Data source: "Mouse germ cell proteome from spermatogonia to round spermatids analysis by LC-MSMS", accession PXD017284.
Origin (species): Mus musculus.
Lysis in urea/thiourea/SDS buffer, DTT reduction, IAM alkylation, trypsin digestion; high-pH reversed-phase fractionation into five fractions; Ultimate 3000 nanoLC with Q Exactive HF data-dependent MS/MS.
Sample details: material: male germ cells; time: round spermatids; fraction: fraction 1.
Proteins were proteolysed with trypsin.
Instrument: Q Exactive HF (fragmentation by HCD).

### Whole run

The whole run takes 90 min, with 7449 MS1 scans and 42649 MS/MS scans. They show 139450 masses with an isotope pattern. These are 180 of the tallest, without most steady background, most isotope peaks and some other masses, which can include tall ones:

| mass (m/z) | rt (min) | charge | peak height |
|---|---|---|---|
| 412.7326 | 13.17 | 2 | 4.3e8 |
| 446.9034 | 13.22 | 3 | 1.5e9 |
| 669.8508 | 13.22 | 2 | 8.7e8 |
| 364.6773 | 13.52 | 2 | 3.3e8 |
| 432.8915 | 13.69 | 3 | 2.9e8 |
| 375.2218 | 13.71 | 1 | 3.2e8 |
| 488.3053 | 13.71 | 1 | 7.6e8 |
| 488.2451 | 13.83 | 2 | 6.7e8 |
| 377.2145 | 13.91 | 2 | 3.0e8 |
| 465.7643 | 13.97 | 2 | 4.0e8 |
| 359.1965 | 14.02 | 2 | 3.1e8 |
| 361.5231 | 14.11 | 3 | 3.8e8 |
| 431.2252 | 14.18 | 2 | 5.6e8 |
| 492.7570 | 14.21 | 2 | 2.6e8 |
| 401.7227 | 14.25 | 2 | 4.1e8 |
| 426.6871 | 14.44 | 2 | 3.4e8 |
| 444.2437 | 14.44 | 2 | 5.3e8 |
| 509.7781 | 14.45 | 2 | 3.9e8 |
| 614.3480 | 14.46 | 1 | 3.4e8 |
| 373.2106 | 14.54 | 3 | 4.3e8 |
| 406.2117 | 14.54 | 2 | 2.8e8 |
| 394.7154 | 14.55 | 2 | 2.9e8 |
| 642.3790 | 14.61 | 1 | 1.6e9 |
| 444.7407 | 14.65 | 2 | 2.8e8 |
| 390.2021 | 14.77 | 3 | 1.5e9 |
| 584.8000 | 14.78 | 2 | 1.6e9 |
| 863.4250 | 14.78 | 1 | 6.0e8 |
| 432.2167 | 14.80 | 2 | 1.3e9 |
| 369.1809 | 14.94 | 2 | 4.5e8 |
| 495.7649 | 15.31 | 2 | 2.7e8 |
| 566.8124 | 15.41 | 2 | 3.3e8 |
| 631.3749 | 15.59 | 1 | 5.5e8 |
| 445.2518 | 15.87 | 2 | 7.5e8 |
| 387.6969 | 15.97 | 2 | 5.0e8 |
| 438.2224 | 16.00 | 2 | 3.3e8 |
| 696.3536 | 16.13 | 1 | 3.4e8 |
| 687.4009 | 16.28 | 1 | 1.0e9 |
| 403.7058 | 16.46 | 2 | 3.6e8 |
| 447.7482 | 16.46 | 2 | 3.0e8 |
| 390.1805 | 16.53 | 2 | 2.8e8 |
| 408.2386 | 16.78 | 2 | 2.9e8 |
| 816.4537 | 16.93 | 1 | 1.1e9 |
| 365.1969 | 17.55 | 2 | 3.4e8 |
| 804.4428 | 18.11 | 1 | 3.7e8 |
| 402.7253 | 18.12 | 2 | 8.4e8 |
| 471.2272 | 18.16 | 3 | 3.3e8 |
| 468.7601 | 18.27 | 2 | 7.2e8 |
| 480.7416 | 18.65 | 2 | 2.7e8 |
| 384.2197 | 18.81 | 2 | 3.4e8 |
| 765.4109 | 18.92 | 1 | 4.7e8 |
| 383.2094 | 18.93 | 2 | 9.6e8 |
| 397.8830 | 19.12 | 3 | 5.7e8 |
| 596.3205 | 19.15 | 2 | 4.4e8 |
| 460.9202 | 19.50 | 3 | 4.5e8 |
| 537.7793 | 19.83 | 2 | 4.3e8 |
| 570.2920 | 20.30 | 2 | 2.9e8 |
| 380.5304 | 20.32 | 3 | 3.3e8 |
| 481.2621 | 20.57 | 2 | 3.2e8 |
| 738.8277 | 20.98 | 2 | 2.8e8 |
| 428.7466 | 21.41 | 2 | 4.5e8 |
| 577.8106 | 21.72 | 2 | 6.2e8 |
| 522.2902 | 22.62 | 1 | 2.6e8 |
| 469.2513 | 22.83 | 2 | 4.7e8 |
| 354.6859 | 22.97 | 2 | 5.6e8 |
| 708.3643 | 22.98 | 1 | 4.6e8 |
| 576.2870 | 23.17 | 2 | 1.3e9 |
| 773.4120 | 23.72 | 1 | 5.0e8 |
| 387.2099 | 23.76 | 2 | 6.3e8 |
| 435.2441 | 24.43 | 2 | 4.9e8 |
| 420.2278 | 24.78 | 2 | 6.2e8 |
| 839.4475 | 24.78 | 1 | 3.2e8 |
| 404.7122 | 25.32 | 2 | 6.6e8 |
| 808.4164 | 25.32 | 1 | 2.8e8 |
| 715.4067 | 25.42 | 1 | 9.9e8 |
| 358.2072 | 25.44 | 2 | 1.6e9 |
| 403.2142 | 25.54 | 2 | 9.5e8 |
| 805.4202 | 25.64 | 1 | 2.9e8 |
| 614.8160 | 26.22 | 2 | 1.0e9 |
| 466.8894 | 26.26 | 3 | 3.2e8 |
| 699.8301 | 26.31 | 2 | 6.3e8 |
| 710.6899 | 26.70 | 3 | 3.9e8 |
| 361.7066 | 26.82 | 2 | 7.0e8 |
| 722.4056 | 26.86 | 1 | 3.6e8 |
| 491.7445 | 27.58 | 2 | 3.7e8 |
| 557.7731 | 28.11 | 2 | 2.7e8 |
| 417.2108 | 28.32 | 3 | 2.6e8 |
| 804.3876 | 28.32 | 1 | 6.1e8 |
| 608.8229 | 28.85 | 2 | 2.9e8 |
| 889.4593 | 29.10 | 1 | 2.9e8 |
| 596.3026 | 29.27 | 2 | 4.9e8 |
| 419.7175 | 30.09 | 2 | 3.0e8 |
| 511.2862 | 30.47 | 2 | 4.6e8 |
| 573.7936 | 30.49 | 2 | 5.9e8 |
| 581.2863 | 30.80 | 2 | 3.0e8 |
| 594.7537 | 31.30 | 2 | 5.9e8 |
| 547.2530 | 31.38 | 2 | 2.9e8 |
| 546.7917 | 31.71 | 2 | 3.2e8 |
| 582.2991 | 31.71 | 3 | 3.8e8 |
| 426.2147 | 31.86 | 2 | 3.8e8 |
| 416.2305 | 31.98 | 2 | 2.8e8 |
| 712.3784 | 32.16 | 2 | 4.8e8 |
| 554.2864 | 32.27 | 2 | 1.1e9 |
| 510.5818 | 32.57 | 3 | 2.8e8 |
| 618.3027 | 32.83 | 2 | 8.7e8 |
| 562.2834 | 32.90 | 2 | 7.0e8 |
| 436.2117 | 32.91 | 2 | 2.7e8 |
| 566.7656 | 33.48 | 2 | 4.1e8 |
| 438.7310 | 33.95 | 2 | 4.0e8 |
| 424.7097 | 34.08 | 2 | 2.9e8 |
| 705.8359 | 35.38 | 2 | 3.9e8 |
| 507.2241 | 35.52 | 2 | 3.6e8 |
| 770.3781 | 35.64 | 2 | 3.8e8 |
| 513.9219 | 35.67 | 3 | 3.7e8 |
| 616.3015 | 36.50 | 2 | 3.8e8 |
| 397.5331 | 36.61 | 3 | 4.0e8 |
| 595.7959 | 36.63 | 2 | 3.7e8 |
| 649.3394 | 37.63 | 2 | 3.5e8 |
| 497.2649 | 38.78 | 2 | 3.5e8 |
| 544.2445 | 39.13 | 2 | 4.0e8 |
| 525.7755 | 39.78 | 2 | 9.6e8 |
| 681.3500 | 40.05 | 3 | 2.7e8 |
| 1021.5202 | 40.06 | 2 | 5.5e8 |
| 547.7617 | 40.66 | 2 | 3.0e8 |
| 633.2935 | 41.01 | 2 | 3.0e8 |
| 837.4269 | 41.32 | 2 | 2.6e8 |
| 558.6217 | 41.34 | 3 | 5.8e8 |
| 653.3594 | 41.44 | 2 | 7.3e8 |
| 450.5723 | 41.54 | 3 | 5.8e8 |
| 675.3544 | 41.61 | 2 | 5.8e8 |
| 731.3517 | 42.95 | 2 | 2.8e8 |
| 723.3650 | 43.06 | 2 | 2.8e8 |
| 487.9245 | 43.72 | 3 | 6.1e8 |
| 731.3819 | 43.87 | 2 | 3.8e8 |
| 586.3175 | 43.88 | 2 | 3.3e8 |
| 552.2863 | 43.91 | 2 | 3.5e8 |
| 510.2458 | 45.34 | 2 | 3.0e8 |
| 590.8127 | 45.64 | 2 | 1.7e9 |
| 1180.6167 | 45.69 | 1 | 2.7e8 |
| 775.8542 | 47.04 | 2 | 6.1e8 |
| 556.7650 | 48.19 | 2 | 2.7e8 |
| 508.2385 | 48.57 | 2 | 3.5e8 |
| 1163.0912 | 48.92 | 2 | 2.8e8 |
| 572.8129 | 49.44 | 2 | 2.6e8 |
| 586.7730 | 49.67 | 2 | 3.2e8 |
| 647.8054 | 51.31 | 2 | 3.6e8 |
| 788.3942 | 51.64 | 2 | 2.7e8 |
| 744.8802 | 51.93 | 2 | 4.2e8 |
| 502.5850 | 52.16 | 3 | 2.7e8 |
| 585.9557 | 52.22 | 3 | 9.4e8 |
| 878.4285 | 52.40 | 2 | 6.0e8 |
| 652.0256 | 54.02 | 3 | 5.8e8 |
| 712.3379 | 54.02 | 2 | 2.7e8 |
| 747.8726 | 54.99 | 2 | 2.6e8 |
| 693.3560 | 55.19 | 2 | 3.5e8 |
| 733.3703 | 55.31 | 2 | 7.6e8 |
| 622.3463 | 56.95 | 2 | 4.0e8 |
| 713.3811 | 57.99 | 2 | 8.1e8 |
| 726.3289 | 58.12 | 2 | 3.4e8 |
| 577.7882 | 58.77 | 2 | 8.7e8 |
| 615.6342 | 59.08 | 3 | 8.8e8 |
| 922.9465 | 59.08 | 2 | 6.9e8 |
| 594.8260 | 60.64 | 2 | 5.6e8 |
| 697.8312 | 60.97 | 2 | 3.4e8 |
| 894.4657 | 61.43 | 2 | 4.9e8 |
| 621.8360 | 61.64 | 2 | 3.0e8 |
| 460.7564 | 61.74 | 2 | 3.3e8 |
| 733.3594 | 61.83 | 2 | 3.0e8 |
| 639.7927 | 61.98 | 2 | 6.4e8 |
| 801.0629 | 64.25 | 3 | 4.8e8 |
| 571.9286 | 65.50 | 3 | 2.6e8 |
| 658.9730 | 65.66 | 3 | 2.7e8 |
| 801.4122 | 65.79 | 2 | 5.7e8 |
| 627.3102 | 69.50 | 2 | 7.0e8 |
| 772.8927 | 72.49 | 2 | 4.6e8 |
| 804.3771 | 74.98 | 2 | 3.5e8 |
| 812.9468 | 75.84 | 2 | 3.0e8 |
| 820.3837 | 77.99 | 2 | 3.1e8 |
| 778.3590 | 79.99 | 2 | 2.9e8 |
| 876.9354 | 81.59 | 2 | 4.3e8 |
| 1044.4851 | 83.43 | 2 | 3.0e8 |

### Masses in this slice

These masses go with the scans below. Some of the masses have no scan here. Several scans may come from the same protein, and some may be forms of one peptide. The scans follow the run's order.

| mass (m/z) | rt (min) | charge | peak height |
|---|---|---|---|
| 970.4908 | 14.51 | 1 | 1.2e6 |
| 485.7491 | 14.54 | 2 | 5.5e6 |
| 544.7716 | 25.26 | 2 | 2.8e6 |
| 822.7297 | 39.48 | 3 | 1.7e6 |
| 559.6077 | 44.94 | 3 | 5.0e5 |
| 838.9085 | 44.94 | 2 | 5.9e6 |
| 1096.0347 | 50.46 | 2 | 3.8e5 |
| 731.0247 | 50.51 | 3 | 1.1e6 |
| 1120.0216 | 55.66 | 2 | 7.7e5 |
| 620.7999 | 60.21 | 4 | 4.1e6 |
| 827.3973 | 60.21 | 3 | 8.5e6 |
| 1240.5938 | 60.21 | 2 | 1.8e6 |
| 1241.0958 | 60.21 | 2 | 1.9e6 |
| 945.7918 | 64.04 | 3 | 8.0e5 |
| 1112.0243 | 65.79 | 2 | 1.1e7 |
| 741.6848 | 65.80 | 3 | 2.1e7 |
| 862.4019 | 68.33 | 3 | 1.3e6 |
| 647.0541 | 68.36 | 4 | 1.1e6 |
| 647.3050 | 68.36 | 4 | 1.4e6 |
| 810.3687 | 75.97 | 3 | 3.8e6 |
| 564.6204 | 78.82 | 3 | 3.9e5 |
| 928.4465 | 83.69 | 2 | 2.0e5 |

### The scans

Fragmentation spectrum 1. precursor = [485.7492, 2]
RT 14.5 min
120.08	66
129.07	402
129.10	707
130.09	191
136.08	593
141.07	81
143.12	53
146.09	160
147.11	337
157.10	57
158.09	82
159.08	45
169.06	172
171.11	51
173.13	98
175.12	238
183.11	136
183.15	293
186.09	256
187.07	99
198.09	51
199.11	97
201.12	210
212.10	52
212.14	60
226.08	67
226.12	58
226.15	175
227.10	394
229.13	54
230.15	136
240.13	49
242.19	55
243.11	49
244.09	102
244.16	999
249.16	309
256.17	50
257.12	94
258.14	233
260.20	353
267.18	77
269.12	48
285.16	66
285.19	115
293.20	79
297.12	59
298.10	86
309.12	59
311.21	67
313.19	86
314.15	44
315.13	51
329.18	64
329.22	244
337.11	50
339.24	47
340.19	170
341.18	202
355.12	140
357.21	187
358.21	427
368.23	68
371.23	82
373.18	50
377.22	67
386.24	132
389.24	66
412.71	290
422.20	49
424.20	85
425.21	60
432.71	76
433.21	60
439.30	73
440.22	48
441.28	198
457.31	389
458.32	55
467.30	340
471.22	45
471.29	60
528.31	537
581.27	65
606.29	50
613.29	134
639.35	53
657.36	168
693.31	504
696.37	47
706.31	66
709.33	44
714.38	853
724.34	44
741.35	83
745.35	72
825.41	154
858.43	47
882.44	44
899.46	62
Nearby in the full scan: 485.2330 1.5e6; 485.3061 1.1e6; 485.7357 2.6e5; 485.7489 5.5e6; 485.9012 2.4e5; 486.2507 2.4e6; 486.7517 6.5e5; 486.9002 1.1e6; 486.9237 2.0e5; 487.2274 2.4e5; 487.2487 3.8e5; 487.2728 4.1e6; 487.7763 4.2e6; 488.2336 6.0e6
Explained peaks: 129.07 b2 | 129.10 y1-H2O | 130.09 y1-NH3 | 147.11 y1 | 226.08 int GEG-H2O | 226.15 y2-H2O | 229.13 a3 | 243.11 int GQG | 244.09 int GEG | 244.16 y2 | 257.12 b3 | 285.16 int GLN | 297.12 b4-NH3 | 314.15 b4 | 315.13 int QGE | 329.18 y6(2+) | 341.18 y3-NH3 | 358.21 y3 | 412.71 y8-H2O(2+) | 471.29 y4 | 528.31 y5 | 613.29 b7 | 639.35 y6-H2O | 657.36 y6 | 696.37 y7-H2O | 709.33 b8-H2O | 714.38 y7 | 825.41 y8-NH3 | 882.44 y9-NH3 | 899.46 y9
Proposed peptide: AGQGEGLNPK
Assignment confidence: 0.99
Close rivals: none found
From: Kinesin-like protein KIF27 (Kif27, Q7M6Z4)

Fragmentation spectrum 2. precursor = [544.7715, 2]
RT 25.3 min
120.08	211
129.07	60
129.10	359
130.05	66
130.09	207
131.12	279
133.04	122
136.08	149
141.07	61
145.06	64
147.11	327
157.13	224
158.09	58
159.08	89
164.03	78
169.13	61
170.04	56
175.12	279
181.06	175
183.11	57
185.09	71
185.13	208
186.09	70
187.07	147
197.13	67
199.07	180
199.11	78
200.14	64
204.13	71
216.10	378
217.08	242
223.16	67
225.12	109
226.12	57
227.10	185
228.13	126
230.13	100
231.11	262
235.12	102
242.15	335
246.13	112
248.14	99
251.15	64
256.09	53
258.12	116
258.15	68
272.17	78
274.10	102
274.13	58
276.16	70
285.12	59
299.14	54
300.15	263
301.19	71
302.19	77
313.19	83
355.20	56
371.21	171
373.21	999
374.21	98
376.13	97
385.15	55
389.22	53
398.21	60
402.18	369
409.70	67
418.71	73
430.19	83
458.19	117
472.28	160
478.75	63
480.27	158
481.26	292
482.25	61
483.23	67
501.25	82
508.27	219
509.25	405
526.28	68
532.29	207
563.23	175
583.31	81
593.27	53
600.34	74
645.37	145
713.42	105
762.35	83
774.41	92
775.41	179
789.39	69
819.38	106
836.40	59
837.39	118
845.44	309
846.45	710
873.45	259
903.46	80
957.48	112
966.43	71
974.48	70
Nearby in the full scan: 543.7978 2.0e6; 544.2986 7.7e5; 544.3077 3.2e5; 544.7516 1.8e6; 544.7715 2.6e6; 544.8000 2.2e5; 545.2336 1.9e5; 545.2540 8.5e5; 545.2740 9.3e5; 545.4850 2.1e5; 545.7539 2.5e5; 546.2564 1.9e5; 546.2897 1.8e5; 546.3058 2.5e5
Explained peaks: 129.10 y1-H2O | 130.09 y1-NH3 | 133.04 immonium C(cam) | 147.11 y1 | 199.07 b2-NH3 | 216.10 b2 | 258.15 y2-H2O | 276.16 y2 | 355.20 y3-H2O | 373.21 y3 | 376.13 b3 | 402.18 int QC(cam)L | 472.28 y4 | 501.25 y8(2+) | 583.31 y5-NH3 | 600.34 y5 | 713.42 y6 | 873.45 y7
Proposed peptide: SQC(cam)LQVPEK
Assignment confidence: 0.99
Close rivals: none found
From: Programmed cell death protein 2-like (Pdcd2l, Q8C5N5)

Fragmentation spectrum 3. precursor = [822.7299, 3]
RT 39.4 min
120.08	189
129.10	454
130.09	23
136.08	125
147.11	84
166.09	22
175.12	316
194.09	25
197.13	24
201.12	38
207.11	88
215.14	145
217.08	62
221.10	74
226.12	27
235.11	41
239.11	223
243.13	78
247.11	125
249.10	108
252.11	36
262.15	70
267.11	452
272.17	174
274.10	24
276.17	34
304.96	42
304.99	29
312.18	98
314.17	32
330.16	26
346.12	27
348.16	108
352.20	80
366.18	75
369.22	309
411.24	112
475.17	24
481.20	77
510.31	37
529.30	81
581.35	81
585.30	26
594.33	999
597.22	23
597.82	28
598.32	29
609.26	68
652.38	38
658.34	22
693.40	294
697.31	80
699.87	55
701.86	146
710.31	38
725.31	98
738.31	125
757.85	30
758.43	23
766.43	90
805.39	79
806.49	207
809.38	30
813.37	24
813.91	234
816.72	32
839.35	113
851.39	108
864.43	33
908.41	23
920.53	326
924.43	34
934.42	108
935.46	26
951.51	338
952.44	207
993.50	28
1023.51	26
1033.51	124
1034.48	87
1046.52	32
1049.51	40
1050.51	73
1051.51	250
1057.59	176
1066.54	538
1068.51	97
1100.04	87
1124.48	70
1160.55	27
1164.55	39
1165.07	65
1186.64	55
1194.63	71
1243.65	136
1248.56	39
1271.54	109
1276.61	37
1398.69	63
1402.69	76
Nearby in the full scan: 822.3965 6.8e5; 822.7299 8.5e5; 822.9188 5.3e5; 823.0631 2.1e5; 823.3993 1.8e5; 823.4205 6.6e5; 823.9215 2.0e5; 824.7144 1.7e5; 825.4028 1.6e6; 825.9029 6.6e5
Explained peaks: 120.08 immonium F | 175.12 y1 | 239.11 a2 | 249.10 b2-H2O | 267.11 b2 | 274.10 int TDG | 312.18 y2 | 348.16 b3-H2O | 366.18 b3 | 411.24 y3 | 481.20 b4 | 510.31 y4 | 581.35 y5 | 597.82 y11(2+) | 598.32 y11(2+) 13C | 609.26 b5 | 652.38 y6 | 699.87 y13(2+) | 710.31 a6 | 738.31 b6 | 757.85 b13(2+) | 766.43 y7 | 816.72 p-NH3(3+) | 851.39 b7 | 864.43 y16(2+) | 934.42 b8-H2O | 951.51 y9 | 952.44 b8 | 1049.51 y10-NH3 | 1050.51 y19(2+) | 1066.54 y10 | 1068.51 b20-H2O(2+) | 1100.04 y20(2+) | 1124.48 b10 | 1164.55 y21(2+) | 1194.63 y11 | 1271.54 b11
Proposed peptide: HEVDQELTDGFKN(deam)GQNAAVVHR selected as M+1
Assignment confidence: 0.90
Close rivals: none found
From: Torsin-1A-interacting protein 1 (Tor1aip1, Q921T2)

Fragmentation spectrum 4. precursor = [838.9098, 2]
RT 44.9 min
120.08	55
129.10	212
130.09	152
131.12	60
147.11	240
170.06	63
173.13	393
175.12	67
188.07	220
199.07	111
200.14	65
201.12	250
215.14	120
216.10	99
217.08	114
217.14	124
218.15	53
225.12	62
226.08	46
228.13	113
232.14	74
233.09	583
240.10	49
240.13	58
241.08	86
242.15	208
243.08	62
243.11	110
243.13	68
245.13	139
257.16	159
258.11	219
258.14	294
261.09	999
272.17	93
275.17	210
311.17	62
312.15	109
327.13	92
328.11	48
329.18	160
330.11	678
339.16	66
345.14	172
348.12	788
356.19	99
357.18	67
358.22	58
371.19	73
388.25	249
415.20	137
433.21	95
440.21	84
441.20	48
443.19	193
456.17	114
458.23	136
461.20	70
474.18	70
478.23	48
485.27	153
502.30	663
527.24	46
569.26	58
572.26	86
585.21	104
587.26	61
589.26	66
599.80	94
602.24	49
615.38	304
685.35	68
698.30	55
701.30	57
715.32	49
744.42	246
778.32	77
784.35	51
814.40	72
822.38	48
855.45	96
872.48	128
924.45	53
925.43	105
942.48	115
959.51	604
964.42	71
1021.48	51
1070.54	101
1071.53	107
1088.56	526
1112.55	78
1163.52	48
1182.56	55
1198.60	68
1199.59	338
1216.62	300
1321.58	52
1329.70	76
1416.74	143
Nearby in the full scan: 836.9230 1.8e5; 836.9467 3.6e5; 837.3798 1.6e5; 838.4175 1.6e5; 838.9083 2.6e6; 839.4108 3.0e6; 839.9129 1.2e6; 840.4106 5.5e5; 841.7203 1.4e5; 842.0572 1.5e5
Explained peaks: 129.10 y1-H2O | 130.09 y1-NH3 | 147.11 y1 | 173.13 int SL-CO | 199.07 int ES-H2O | 200.14 int IN-CO | 201.12 int SL | 215.14 int EI-CO | 216.10 int SQ | 217.08 int ES | 225.12 int EI-H2O | 228.13 int IN | 233.09 a2 | 240.10 int QE-H2O | 242.15 int LQ | 243.08 b2-H2O | 243.13 int EI | 257.16 y2-H2O | 258.11 int QE | 258.14 y2-NH3 | 261.09 b2 | 275.17 y2 | 311.17 int SLQ-H2O | 327.13 int QES-H2O | 329.18 int SLQ | 330.11 b3-H2O | 339.16 int EIN-H2O | 345.14 int QES | 348.12 b3 | 356.19 int NLQ | 357.18 int EIN | 371.19 int LQE | 388.25 y3 | 433.21 a4 | 443.19 b4-H2O | 458.23 int ESLQ | 461.20 b4 | 474.18 int ESQE | 485.27 y4-NH3 | 502.30 y4 | 589.26 b5 | 599.80 y10-H2O(2+) | 615.38 y5 | 744.42 y6 | 855.45 y7-NH3 | 872.48 y7 | 942.48 y8-NH3 | 959.51 y8 | 1070.54 y9-H2O | 1071.53 y9-NH3 | 1088.56 y9 | 1198.60 y10-H2O | 1199.59 y10-NH3 | 1216.62 y10 | 1329.70 y11 | 1416.74 y12
Proposed peptide: MESLQESQEINLQK
Assignment confidence: 0.99
Close rivals: none found
From: Kinesin-like protein KIF27 (Kif27, Q7M6Z4)

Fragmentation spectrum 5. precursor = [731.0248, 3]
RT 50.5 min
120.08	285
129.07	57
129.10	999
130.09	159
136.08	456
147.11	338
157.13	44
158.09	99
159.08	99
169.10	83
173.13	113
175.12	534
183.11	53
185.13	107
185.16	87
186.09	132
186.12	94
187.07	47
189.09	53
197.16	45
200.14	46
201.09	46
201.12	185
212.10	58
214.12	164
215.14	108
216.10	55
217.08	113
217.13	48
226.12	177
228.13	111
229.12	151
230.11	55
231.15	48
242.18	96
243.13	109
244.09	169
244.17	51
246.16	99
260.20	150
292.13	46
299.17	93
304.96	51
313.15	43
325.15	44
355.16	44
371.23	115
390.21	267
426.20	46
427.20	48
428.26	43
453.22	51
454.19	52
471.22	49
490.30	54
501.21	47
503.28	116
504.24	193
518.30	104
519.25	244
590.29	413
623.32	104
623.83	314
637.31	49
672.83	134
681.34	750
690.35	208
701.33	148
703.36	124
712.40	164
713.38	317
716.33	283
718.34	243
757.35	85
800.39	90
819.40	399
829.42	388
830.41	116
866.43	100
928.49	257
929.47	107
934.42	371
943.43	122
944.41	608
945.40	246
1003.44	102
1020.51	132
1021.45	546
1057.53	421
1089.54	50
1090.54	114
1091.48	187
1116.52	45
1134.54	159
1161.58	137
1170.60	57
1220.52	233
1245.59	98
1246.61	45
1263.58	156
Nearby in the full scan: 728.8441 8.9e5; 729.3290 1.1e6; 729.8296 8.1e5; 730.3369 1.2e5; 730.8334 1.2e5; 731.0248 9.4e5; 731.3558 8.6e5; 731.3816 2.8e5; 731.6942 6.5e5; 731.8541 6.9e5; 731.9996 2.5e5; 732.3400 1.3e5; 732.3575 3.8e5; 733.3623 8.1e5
Explained peaks: 158.09 y1-NH3 | 175.12 y1 | 390.21 y3 | 501.21 int PGSVC(cam) | 519.25 y4 | 590.29 y5 | 672.83 y12-H2O(2+) | 701.33 y6-NH3 | 716.33 b7 | 718.34 y6 | 819.40 y7 | 829.42 b8 | 928.49 b9 | 934.42 y8 | 1003.44 y9-H2O | 1021.45 y9 | 1057.53 b10 | 1116.52 y10-H2O | 1134.54 y10 | 1170.60 b11 | 1245.59 y11-H2O | 1263.58 y11
Proposed peptide: KPGSVC(cam)SLVELSDTQAESQR
Assignment confidence: 0.99
Close rivals: none found
From: Kinesin-like protein KIF27 (Kif27, Q7M6Z4)

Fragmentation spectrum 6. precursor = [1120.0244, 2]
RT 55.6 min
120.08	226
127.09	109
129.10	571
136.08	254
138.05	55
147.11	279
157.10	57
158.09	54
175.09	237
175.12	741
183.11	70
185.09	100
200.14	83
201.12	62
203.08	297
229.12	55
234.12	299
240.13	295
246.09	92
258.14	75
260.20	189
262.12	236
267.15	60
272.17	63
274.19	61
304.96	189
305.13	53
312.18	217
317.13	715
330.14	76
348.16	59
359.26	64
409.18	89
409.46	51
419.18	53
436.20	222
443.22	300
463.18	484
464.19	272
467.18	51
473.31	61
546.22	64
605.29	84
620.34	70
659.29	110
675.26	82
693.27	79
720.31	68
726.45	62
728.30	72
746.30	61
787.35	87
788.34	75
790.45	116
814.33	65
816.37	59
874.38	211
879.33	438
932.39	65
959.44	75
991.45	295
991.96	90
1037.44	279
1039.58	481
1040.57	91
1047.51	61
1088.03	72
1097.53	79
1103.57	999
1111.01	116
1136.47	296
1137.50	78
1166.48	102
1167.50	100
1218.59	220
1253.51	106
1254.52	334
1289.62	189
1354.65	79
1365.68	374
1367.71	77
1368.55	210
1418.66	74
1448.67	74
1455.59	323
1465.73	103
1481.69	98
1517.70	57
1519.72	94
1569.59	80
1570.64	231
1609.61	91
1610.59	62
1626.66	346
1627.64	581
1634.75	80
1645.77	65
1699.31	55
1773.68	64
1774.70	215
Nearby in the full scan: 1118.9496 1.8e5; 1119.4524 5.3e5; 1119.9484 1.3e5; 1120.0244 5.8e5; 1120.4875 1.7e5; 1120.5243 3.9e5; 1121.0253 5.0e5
Explained peaks: 129.10 y1-H2O | 136.08 immonium Y | 147.11 y1 | 240.13 b2-H2O | 258.14 b2 | 260.20 y2 | 330.14 int PSY-H2O | 348.16 int PSY | 359.26 y3 | 463.18 int PSYD | 473.31 y4 | 605.29 b5 | 620.34 y5 | 693.27 int PSYDTE | 720.31 b6 | 726.45 y7-CH4SO | 790.45 y7 | 932.39 b8-H2O | 991.45 y18(2+) | 1103.57 y10 | 1111.01 p-H2O(2+) | 1136.47 b10 | 1218.59 y11 | 1289.62 y12 | 1418.66 y13 | 1519.72 y14 | 1634.75 y15
Proposed peptide: EKPSYDTEADPSEGLM(ox)NVLK
Assignment confidence: 0.99
Close rivals: none found
From: Calcyclin-binding protein (Cacybp, Q9CXW3)

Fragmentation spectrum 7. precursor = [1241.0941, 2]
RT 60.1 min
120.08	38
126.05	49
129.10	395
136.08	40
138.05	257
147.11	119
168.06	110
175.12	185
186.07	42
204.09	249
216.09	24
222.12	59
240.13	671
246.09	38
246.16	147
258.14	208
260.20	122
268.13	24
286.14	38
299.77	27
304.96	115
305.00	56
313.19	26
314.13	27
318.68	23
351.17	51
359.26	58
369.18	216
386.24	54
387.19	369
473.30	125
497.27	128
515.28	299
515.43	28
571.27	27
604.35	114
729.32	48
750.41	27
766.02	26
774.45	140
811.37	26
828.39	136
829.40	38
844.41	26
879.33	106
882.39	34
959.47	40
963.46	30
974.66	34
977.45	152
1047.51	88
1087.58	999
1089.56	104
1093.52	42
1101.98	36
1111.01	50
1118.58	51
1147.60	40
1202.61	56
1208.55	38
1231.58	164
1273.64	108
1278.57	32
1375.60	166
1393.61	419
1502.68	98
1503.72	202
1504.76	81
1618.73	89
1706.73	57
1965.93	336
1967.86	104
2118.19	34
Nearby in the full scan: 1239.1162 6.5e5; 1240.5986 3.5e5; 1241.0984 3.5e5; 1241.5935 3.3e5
Explained peaks: 129.10 y1-H2O | 136.08 immonium Y | 147.11 y1 | 240.13 b2-H2O | 246.09 int MN | 258.14 b2 | 260.20 y2 | 313.19 int KPS | 359.26 y3 | 369.18 b3-H2O | 386.24 int KEK | 387.19 b3 | 473.30 y4 | 497.27 b4-H2O | 515.28 b4 | 604.35 y5 | 774.45 y7 | 844.41 b7-H2O | 882.39 b16(2+) | 977.45 b8 | 1047.51 y19(2+) | 1087.58 y10 | 1101.98 b20-H2O(2+) | 1111.01 b20(2+) | 1202.61 y11 | 1231.58 p-H2O(2+) | 1273.64 y12 | 1278.57 b11 | 1375.60 b12-H2O | 1393.61 b12 | 1503.72 y14 | 1706.73 b15 | 1965.93 y18
Proposed peptide: EKEKPSYDTEADPSEGLMNVLK selected as M+1
Assignment confidence: 0.99
Close rivals: none found
From: Calcyclin-binding protein (Cacybp, Q9CXW3)

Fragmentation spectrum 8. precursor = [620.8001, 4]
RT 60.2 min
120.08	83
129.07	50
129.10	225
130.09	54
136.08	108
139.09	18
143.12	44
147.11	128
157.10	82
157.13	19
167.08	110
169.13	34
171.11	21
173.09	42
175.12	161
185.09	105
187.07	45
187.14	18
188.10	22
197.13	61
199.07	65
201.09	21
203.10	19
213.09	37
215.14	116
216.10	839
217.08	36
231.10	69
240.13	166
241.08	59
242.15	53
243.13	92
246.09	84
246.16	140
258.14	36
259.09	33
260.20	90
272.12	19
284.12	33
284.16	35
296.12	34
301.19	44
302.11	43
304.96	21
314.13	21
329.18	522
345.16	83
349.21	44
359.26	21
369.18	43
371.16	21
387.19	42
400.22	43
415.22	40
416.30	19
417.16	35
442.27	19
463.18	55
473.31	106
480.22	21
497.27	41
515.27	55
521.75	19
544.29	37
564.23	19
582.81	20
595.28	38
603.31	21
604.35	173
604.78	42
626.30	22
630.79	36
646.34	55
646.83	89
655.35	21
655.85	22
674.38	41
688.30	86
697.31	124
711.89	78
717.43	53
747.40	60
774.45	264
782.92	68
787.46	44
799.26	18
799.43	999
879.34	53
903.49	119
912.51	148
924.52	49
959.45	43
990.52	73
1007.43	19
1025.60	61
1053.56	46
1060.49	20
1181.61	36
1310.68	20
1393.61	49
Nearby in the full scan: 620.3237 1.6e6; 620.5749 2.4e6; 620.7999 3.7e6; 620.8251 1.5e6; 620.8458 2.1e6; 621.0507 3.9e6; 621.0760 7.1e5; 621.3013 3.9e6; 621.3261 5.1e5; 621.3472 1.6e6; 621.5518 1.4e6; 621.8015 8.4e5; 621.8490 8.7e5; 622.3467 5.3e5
Against scan 6, this peptide measures about 241.14 Da heavier. Shared peaks include scan 6's b2, y1, y2, y3 and y4.
Explained peaks: 129.10 y1-H2O | 130.09 y1-NH3 | 136.08 immonium Y | 147.11 y1 | 185.09 b3-H2O(2+) | 240.13 b2-H2O | 258.14 b2 | 260.20 y2 | 284.12 int ADP | 296.12 int PSE-H2O | 314.13 int PSE | 345.16 int MNV | 359.26 y3 | 369.18 b3-H2O | 371.16 int ADPS | 387.19 b3 | 417.16 int DTEA | 463.18 int PSYD | 473.31 y4 | 480.22 b8-H2O(2+) | 497.27 b4-H2O | 544.29 y10(2+) | 595.28 b10-H2O(2+) | 604.35 y5 | 630.79 b11-H2O(2+) | 688.30 b12-H2O(2+) | 697.31 b12(2+) | 717.43 y6 | 774.45 y7 | 903.49 y8 | 959.45 b8-H2O | 990.52 y9 | 1060.49 b9-H2O | 1393.61 b12
Proposed peptide: EKEKPSYDTEADPSEGLMNVLK
Assignment confidence: 0.99
Close rivals: none found
From: Calcyclin-binding protein (Cacybp, Q9CXW3)
Probable second peptide in the scan: TNIIPVLEDAR [z=2] - 175.12 y1 | 216.10 b2 | 246.16 y2 | 329.18 b3 | 442.27 b4 | 603.31 y5 | 799.43 y7 | 912.51 y8 | 1025.60 y9

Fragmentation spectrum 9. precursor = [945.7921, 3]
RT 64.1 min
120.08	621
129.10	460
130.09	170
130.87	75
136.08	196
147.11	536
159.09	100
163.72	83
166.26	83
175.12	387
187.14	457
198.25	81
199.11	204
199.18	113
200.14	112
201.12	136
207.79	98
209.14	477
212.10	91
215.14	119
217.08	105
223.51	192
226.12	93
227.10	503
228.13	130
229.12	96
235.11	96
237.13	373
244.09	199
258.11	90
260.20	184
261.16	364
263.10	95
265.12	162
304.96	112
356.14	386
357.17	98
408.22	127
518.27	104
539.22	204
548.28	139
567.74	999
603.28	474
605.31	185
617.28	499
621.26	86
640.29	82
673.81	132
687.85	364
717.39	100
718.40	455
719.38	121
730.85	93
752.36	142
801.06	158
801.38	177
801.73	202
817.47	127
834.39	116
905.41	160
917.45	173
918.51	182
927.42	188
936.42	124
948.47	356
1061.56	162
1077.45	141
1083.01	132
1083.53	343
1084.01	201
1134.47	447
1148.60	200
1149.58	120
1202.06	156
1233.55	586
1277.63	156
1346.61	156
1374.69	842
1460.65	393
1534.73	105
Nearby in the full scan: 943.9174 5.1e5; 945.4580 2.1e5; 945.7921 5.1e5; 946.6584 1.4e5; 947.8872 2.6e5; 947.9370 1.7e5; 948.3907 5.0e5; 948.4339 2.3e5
Explained peaks: 129.10 y1-H2O | 130.09 y1-NH3 | 147.11 y1 | 187.14 a2 | 199.11 int PE-CO | 200.14 int LN-CO | 201.12 int TV | 212.10 int NP | 215.14 b2 | 217.08 int SE | 227.10 int PE | 228.13 int LN | 244.09 int DAG | 260.20 y2 | 356.14 int PEE | 539.22 b10(2+) | 567.74 b11(2+) | 605.31 y5 | 617.28 b12(2+) | 673.81 b13(2+) | 687.85 y12(2+) | 718.40 y6 | 730.85 b14(2+) | 817.47 y7 | 834.39 b7 | 905.41 b8 | 918.51 y8 | 1077.45 b10 | 1134.47 b11 | 1148.60 y10 | 1233.55 b12 | 1277.63 y11 | 1346.61 b13 | 1374.69 y12 | 1460.65 b14
Proposed peptide: TLTEHHDAGDGVLNPEETTVLSEELK selected as M+1
Assignment confidence: 0.99
Close rivals: none found
From: Kinesin-like protein KIF27 (Kif27, Q7M6Z4)

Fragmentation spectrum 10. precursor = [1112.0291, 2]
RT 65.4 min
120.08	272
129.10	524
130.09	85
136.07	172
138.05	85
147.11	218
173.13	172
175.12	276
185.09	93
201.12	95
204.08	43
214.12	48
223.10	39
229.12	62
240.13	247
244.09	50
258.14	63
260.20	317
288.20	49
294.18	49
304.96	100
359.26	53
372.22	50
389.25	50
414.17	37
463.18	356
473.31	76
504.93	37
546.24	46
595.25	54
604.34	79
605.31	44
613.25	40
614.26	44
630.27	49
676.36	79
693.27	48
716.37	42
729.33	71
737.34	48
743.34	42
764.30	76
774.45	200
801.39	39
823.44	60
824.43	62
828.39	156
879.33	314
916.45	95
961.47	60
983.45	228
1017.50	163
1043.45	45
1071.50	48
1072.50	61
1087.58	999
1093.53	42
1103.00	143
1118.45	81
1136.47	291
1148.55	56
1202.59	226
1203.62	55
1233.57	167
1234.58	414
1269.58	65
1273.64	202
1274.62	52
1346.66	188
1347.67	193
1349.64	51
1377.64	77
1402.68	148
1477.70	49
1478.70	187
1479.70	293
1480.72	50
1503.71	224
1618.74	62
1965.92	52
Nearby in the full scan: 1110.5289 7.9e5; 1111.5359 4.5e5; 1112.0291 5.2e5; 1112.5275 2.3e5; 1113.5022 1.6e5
Relative to scan 6, the neutral mass is about 15.99 Da lighter. Recurring here: scan 6's b2, b10, y1, y2, y3 and y4. Moved by the same mass: scan 6's y5 to 604.34, y7 to 774.45, y10 to 1087.58, y11 to 1202.59, y12 to 1273.64.
Explained peaks: 129.10 y1-H2O | 130.09 y1-NH3 | 136.07 immonium Y | 147.11 y1 | 185.09 int PS | 214.12 int NV | 240.13 b2-H2O | 258.14 b2 | 260.20 y2 | 359.26 y3 | 463.18 int PSYD | 473.31 y4 | 604.34 y5 | 693.27 int PSYDTE | 774.45 y7 | 983.45 y18(2+) | 1087.58 y10 | 1103.00 p-H2O(2+) | 1118.45 b10-H2O | 1136.47 b10 | 1202.59 y11 | 1273.64 y12 | 1402.68 y13 | 1503.71 y14 | 1618.74 y15 | 1965.92 y18
Proposed peptide: EKPSYDTEADPSEGLMNVLK
Assignment confidence: 0.99
Close rivals: none found
From: Calcyclin-binding protein (Cacybp, Q9CXW3)

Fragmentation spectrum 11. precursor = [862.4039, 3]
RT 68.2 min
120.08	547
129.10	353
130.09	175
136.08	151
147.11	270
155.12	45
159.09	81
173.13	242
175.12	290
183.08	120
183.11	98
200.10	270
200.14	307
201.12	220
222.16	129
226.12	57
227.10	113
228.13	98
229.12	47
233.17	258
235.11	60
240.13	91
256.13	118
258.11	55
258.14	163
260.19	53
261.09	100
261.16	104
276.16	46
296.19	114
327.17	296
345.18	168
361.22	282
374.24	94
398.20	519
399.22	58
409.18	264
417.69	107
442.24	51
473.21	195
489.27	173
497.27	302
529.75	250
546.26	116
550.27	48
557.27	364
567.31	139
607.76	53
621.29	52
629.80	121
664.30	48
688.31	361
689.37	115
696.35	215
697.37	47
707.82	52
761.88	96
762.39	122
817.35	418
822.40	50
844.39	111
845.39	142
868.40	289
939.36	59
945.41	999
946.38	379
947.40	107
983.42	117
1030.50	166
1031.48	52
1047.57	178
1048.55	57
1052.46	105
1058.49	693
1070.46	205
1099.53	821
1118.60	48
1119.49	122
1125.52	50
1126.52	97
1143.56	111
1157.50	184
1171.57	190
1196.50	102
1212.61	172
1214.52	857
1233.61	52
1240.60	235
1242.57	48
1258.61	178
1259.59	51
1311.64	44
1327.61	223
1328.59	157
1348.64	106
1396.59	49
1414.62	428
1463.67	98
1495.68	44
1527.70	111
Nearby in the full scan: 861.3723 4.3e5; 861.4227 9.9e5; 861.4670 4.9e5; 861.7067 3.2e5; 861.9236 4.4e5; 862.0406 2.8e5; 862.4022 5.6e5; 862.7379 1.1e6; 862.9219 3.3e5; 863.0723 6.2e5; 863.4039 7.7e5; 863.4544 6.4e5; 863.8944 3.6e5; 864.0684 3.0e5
Explained peaks: 129.10 y1-H2O | 130.09 y1-NH3 | 136.08 immonium Y | 147.11 y1 | 173.13 int LS-CO | 183.11 int LS-H2O | 201.12 int LS | 258.11 int EQ | 258.14 y2-H2O | 261.09 int ME | 276.16 y2 | 345.18 int SLGS | 409.18 b7(2+) | 442.24 b4 | 473.21 b8(2+) | 529.75 b9(2+) | 557.27 b5 | 567.31 y4 | 607.76 y11(2+) | 621.29 b11-NH3(2+) | 629.80 b11(2+) | 664.30 y12(2+) | 688.31 b6 | 696.35 y5 | 707.82 y13(2+) | 817.35 b7 | 868.40 y7 | 945.41 b8 | 983.42 y8 | 1052.46 y9-H2O | 1058.49 b9 | 1070.46 y9 | 1157.50 y10 | 1171.57 b10 | 1196.50 y11-H2O | 1214.52 y11 | 1240.60 b11-H2O | 1258.61 b11 | 1327.61 y12 | 1414.62 y13 | 1527.70 y14
Proposed peptide: REGVDMEQLLSLGSSDGDEKYEK
Assignment confidence: 0.99
Close rivals: none found
From: Programmed cell death protein 2-like (Pdcd2l, Q8C5N5)

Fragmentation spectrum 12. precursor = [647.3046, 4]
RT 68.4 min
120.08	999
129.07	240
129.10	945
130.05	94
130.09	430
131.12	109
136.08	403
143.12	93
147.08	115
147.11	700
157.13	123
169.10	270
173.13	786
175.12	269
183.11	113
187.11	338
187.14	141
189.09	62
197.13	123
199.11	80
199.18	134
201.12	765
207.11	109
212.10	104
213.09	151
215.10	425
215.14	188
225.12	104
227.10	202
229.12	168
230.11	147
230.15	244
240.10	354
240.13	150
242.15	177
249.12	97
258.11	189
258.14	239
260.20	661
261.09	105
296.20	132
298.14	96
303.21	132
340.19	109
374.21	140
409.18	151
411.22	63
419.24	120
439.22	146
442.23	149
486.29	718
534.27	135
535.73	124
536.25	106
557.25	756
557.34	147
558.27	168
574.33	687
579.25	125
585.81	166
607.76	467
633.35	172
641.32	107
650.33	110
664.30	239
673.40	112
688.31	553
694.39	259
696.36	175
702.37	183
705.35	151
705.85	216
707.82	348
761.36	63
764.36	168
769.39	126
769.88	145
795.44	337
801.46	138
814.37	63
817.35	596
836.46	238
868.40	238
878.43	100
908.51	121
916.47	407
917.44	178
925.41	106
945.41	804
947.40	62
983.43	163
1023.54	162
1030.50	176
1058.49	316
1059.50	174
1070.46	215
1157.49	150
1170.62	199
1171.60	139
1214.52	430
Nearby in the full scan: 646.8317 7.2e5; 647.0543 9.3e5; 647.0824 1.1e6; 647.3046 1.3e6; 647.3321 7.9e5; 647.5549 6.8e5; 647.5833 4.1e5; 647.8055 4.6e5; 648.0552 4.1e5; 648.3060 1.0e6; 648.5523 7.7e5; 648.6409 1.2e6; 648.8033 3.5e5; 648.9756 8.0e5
Explained peaks: 129.10 y1-H2O | 130.09 y1-NH3 | 136.08 immonium Y | 147.11 y1 | 258.14 y2-H2O | 409.18 b7(2+) | 439.22 y3 | 535.73 y9(2+) | 579.25 y10(2+) | 607.76 y11(2+) | 664.30 y12(2+) | 688.31 b6 | 696.36 y5 | 705.85 b13-H2O(2+) | 707.82 y13(2+) | 764.36 y14(2+) | 817.35 b7 | 868.40 y7 | 945.41 b8 | 983.43 y8 | 1030.50 a9 | 1058.49 b9 | 1070.46 y9 | 1157.49 y10 | 1214.52 y11
Proposed peptide: REGVDMEQLLSLGSSDGDEKYEK selected as M+1
Assignment confidence: 0.99
Close rivals: none found
From: Programmed cell death protein 2-like (Pdcd2l, Q8C5N5)

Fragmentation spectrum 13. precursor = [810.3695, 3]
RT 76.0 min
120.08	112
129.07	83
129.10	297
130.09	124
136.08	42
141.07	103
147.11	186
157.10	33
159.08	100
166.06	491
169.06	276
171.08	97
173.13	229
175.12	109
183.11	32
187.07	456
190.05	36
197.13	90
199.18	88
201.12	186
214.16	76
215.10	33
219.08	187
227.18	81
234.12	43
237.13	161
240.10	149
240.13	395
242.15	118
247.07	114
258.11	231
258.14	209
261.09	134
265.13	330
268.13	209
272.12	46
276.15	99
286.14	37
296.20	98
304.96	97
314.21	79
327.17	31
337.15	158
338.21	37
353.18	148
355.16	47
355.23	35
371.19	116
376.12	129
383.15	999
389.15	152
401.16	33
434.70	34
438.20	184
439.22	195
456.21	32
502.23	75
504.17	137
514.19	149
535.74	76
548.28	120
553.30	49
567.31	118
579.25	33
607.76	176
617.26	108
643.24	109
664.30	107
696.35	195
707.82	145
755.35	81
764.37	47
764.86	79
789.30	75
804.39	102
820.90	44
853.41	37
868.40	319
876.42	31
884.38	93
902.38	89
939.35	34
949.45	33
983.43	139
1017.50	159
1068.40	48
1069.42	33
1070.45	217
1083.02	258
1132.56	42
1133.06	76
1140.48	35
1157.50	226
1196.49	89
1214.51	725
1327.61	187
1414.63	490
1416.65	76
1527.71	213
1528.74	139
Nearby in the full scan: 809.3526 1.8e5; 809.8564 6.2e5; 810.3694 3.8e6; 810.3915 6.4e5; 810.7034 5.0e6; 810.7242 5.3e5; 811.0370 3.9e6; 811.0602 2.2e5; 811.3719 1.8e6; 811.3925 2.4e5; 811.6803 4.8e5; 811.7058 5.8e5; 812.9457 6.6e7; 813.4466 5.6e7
Compared with scan 11, this peptide measures about 156.10 Da lighter. Shared peaks include that scan's y10, y11, y11(2+), y12, y12(2+), y13, y13(2+) and y14. Shifted by that mass: scan 11's b4 to 286.14 (b3 here), b5 to 401.16 (b4 here), b8 to 789.30 (b7 here), b9 to 902.38 (b8 here).
Explained peaks: 129.10 y1-H2O | 130.09 y1-NH3 | 136.08 immonium Y | 147.11 y1 | 157.10 int GV | 159.08 a2 | 169.06 b2-H2O | 173.13 int LS-CO | 183.11 int LS-H2O | 187.07 b2 | 199.18 int LL-CO | 201.12 int LS | 214.16 int QL-CO | 215.10 int VD | 219.08 int DM-CO | 227.18 int LL | 242.15 int QL | 247.07 int DM | 258.14 a3 | 261.09 int ME | 268.13 b3-H2O | 272.12 int GVD | 276.15 y2 | 286.14 b3 | 296.20 int LLS-H2O | 314.21 int LLS | 353.18 int EQL-H2O | 355.23 int QLL | 371.19 int EQL | 376.12 int DME | 383.15 b4-H2O | 389.15 int MEQ | 401.16 b4 | 434.70 y7(2+) | 439.22 y3 | 502.23 int MEQL | 504.17 int DMEQ | 514.19 b5-H2O | 535.74 y9(2+) | 567.31 y4 | 579.25 y10(2+) | 607.76 y11(2+) | 643.24 b6-H2O | 664.30 y12(2+) | 696.35 y5 | 707.82 y13(2+) | 755.35 y14-H2O(2+) | 764.37 y14(2+) | 764.86 y14(2+) 13C | 789.30 b7 | 820.90 y15(2+) | 868.40 y7 | 876.42 y16-NH3(2+) | 884.38 b8-H2O | 902.38 b8 | 949.45 y17(2+) | 983.43 y8 | 1070.45 y9 | 1157.50 y10 | 1196.49 y11-H2O | 1214.51 y11 | 1327.61 y12 | 1414.63 y13 | 1527.71 y14
Proposed peptide: EGVDMEQLLSLGSSDGDEKYEK
Assignment confidence: 0.99
Close rivals: none found
From: Programmed cell death protein 2-like (Pdcd2l, Q8C5N5)

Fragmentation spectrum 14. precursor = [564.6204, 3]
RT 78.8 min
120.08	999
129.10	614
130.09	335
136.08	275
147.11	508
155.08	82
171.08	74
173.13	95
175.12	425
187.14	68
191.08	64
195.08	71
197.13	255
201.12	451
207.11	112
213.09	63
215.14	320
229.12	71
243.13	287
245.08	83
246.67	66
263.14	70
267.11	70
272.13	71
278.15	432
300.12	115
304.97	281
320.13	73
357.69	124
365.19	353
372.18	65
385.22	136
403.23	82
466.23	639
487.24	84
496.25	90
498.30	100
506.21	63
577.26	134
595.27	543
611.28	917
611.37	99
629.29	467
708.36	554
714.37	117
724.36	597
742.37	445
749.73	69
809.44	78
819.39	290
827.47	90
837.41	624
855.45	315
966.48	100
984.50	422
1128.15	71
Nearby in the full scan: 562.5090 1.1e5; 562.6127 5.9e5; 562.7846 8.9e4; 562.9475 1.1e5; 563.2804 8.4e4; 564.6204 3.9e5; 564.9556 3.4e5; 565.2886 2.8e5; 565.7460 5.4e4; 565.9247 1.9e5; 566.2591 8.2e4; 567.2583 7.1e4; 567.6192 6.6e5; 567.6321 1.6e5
Explained peaks: 129.10 y1-H2O | 130.09 y1-NH3 | 147.11 y1 | 201.12 int DL-CO | 215.14 int LE-CO | 229.12 int DL | 243.13 int LE | 245.08 b2 | 278.15 y2 | 320.13 int TSM | 365.19 y3 | 372.18 int ELE | 385.22 int DLR | 466.23 y4 | 496.25 b4-H2O | 498.30 int LRDL | 577.26 y5-H2O | 595.27 y5 | 611.28 b5-H2O | 629.29 b5 | 708.36 y6 | 724.36 b6-H2O | 742.37 b6 | 819.39 y7-H2O | 837.41 y7 | 855.45 b7 | 966.48 b8-H2O | 984.50 b8
Proposed peptide: EDLRDLLELETSMK
Assignment confidence: 0.99
Close rivals: none found
From: Kinesin-like protein KIF27 (Kif27, Q7M6Z4)

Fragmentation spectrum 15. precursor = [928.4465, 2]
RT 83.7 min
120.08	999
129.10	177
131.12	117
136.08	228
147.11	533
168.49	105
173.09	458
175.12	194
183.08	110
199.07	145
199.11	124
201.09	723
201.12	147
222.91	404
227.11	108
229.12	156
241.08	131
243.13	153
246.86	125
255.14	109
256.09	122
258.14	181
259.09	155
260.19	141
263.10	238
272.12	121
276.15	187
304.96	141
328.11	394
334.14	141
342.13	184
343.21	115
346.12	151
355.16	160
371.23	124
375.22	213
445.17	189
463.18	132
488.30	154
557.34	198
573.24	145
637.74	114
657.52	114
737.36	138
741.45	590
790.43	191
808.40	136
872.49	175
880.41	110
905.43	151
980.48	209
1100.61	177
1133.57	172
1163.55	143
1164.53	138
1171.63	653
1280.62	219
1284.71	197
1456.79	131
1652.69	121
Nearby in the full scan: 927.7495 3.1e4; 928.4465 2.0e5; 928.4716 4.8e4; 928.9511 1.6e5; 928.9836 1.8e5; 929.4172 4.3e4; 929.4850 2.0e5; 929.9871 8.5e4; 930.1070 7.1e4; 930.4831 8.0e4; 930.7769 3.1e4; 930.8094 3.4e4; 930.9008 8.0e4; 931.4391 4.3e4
Explained peaks: 120.08 immonium F | 129.10 y1-H2O | 147.11 y1 | 173.09 a2 | 183.08 b2-H2O | 201.09 b2 | 260.19 y2 | 334.14 int AFD | 375.22 y3 | 445.17 b4-H2O | 463.18 b4 | 488.30 y4 | 790.43 y8 | 1133.57 y11 | 1280.62 y12
Proposed peptide: EAFDLFDIDGSGTIDLK
Assignment confidence: 0.99
Close rivals: none found
From: Centrin-4 (Cetn4, Q8K4K1)
Probable second peptide in the scan: AEAETALAEVMPILEAAK [z=2] - 272.12 b3 | 741.45 y7 | 1171.63 y11 | 1284.71 y12 | 1456.79 y14

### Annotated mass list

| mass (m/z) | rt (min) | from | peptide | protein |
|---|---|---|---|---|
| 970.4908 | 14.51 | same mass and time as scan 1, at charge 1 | AGQGEGLNPK | Kif27 |
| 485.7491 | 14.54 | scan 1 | AGQGEGLNPK | Kif27 |
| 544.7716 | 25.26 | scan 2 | SQC(cam)LQVPEK | Pdcd2l |
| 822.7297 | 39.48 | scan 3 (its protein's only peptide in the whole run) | HEVDQELTDGFKN(deam)GQNAAVVHR selected as M+1 | Tor1aip1 (rests on one peptide) |
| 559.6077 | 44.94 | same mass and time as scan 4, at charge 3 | MESLQESQEINLQK | Kif27 |
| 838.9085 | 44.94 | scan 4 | MESLQESQEINLQK | Kif27 |
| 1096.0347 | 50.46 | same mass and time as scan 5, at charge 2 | KPGSVC(cam)SLVELSDTQAESQR | Kif27 |
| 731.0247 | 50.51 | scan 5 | KPGSVC(cam)SLVELSDTQAESQR | Kif27 |
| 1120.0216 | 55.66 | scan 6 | EKPSYDTEADPSEGLM(ox)NVLK | Cacybp |
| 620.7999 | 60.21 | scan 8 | EKEKPSYDTEADPSEGLMNVLK | Cacybp |
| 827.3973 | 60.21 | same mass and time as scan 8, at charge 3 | EKEKPSYDTEADPSEGLMNVLK | Cacybp |
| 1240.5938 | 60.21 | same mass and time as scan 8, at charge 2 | EKEKPSYDTEADPSEGLMNVLK | Cacybp |
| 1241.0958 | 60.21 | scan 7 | EKEKPSYDTEADPSEGLMNVLK selected as M+1 | Cacybp |
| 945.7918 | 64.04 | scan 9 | TLTEHHDAGDGVLNPEETTVLSEELK selected as M+1 | Kif27 |
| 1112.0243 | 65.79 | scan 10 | EKPSYDTEADPSEGLMNVLK | Cacybp |
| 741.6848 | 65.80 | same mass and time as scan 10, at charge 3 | EKPSYDTEADPSEGLMNVLK | Cacybp |
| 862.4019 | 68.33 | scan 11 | REGVDMEQLLSLGSSDGDEKYEK | Pdcd2l |
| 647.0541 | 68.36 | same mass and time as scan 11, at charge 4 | REGVDMEQLLSLGSSDGDEKYEK | Pdcd2l |
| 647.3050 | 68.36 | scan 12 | REGVDMEQLLSLGSSDGDEKYEK selected as M+1 | Pdcd2l |
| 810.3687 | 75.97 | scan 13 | EGVDMEQLLSLGSSDGDEKYEK | Pdcd2l |
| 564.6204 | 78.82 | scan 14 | EDLRDLLELETSMK | Kif27 |
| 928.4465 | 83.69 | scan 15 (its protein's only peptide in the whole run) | EAFDLFDIDGSGTIDLK | Cetn4 (rests on one peptide) |

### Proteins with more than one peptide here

- Scans 1, 4, 5, 9 and 14: 5 peptides of Kinesin-like protein KIF27 (Kif27, Q7M6Z4). These scans cover residues 141-154, 669-688, 698-711, 887-896 and 1237-1262 of its 1394 residues.
- Scans 2, 11, 12 and 13: 3 peptides of Programmed cell death protein 2-like (Pdcd2l, Q8C5N5). These scans cover residues 98-106 and 224-246 of its 364 residues.
- Scans 6, 7, 8 and 10: 2 peptides of Calcyclin-binding protein (Cacybp, Q9CXW3). These scans cover residues 176-197 of its 229 residues.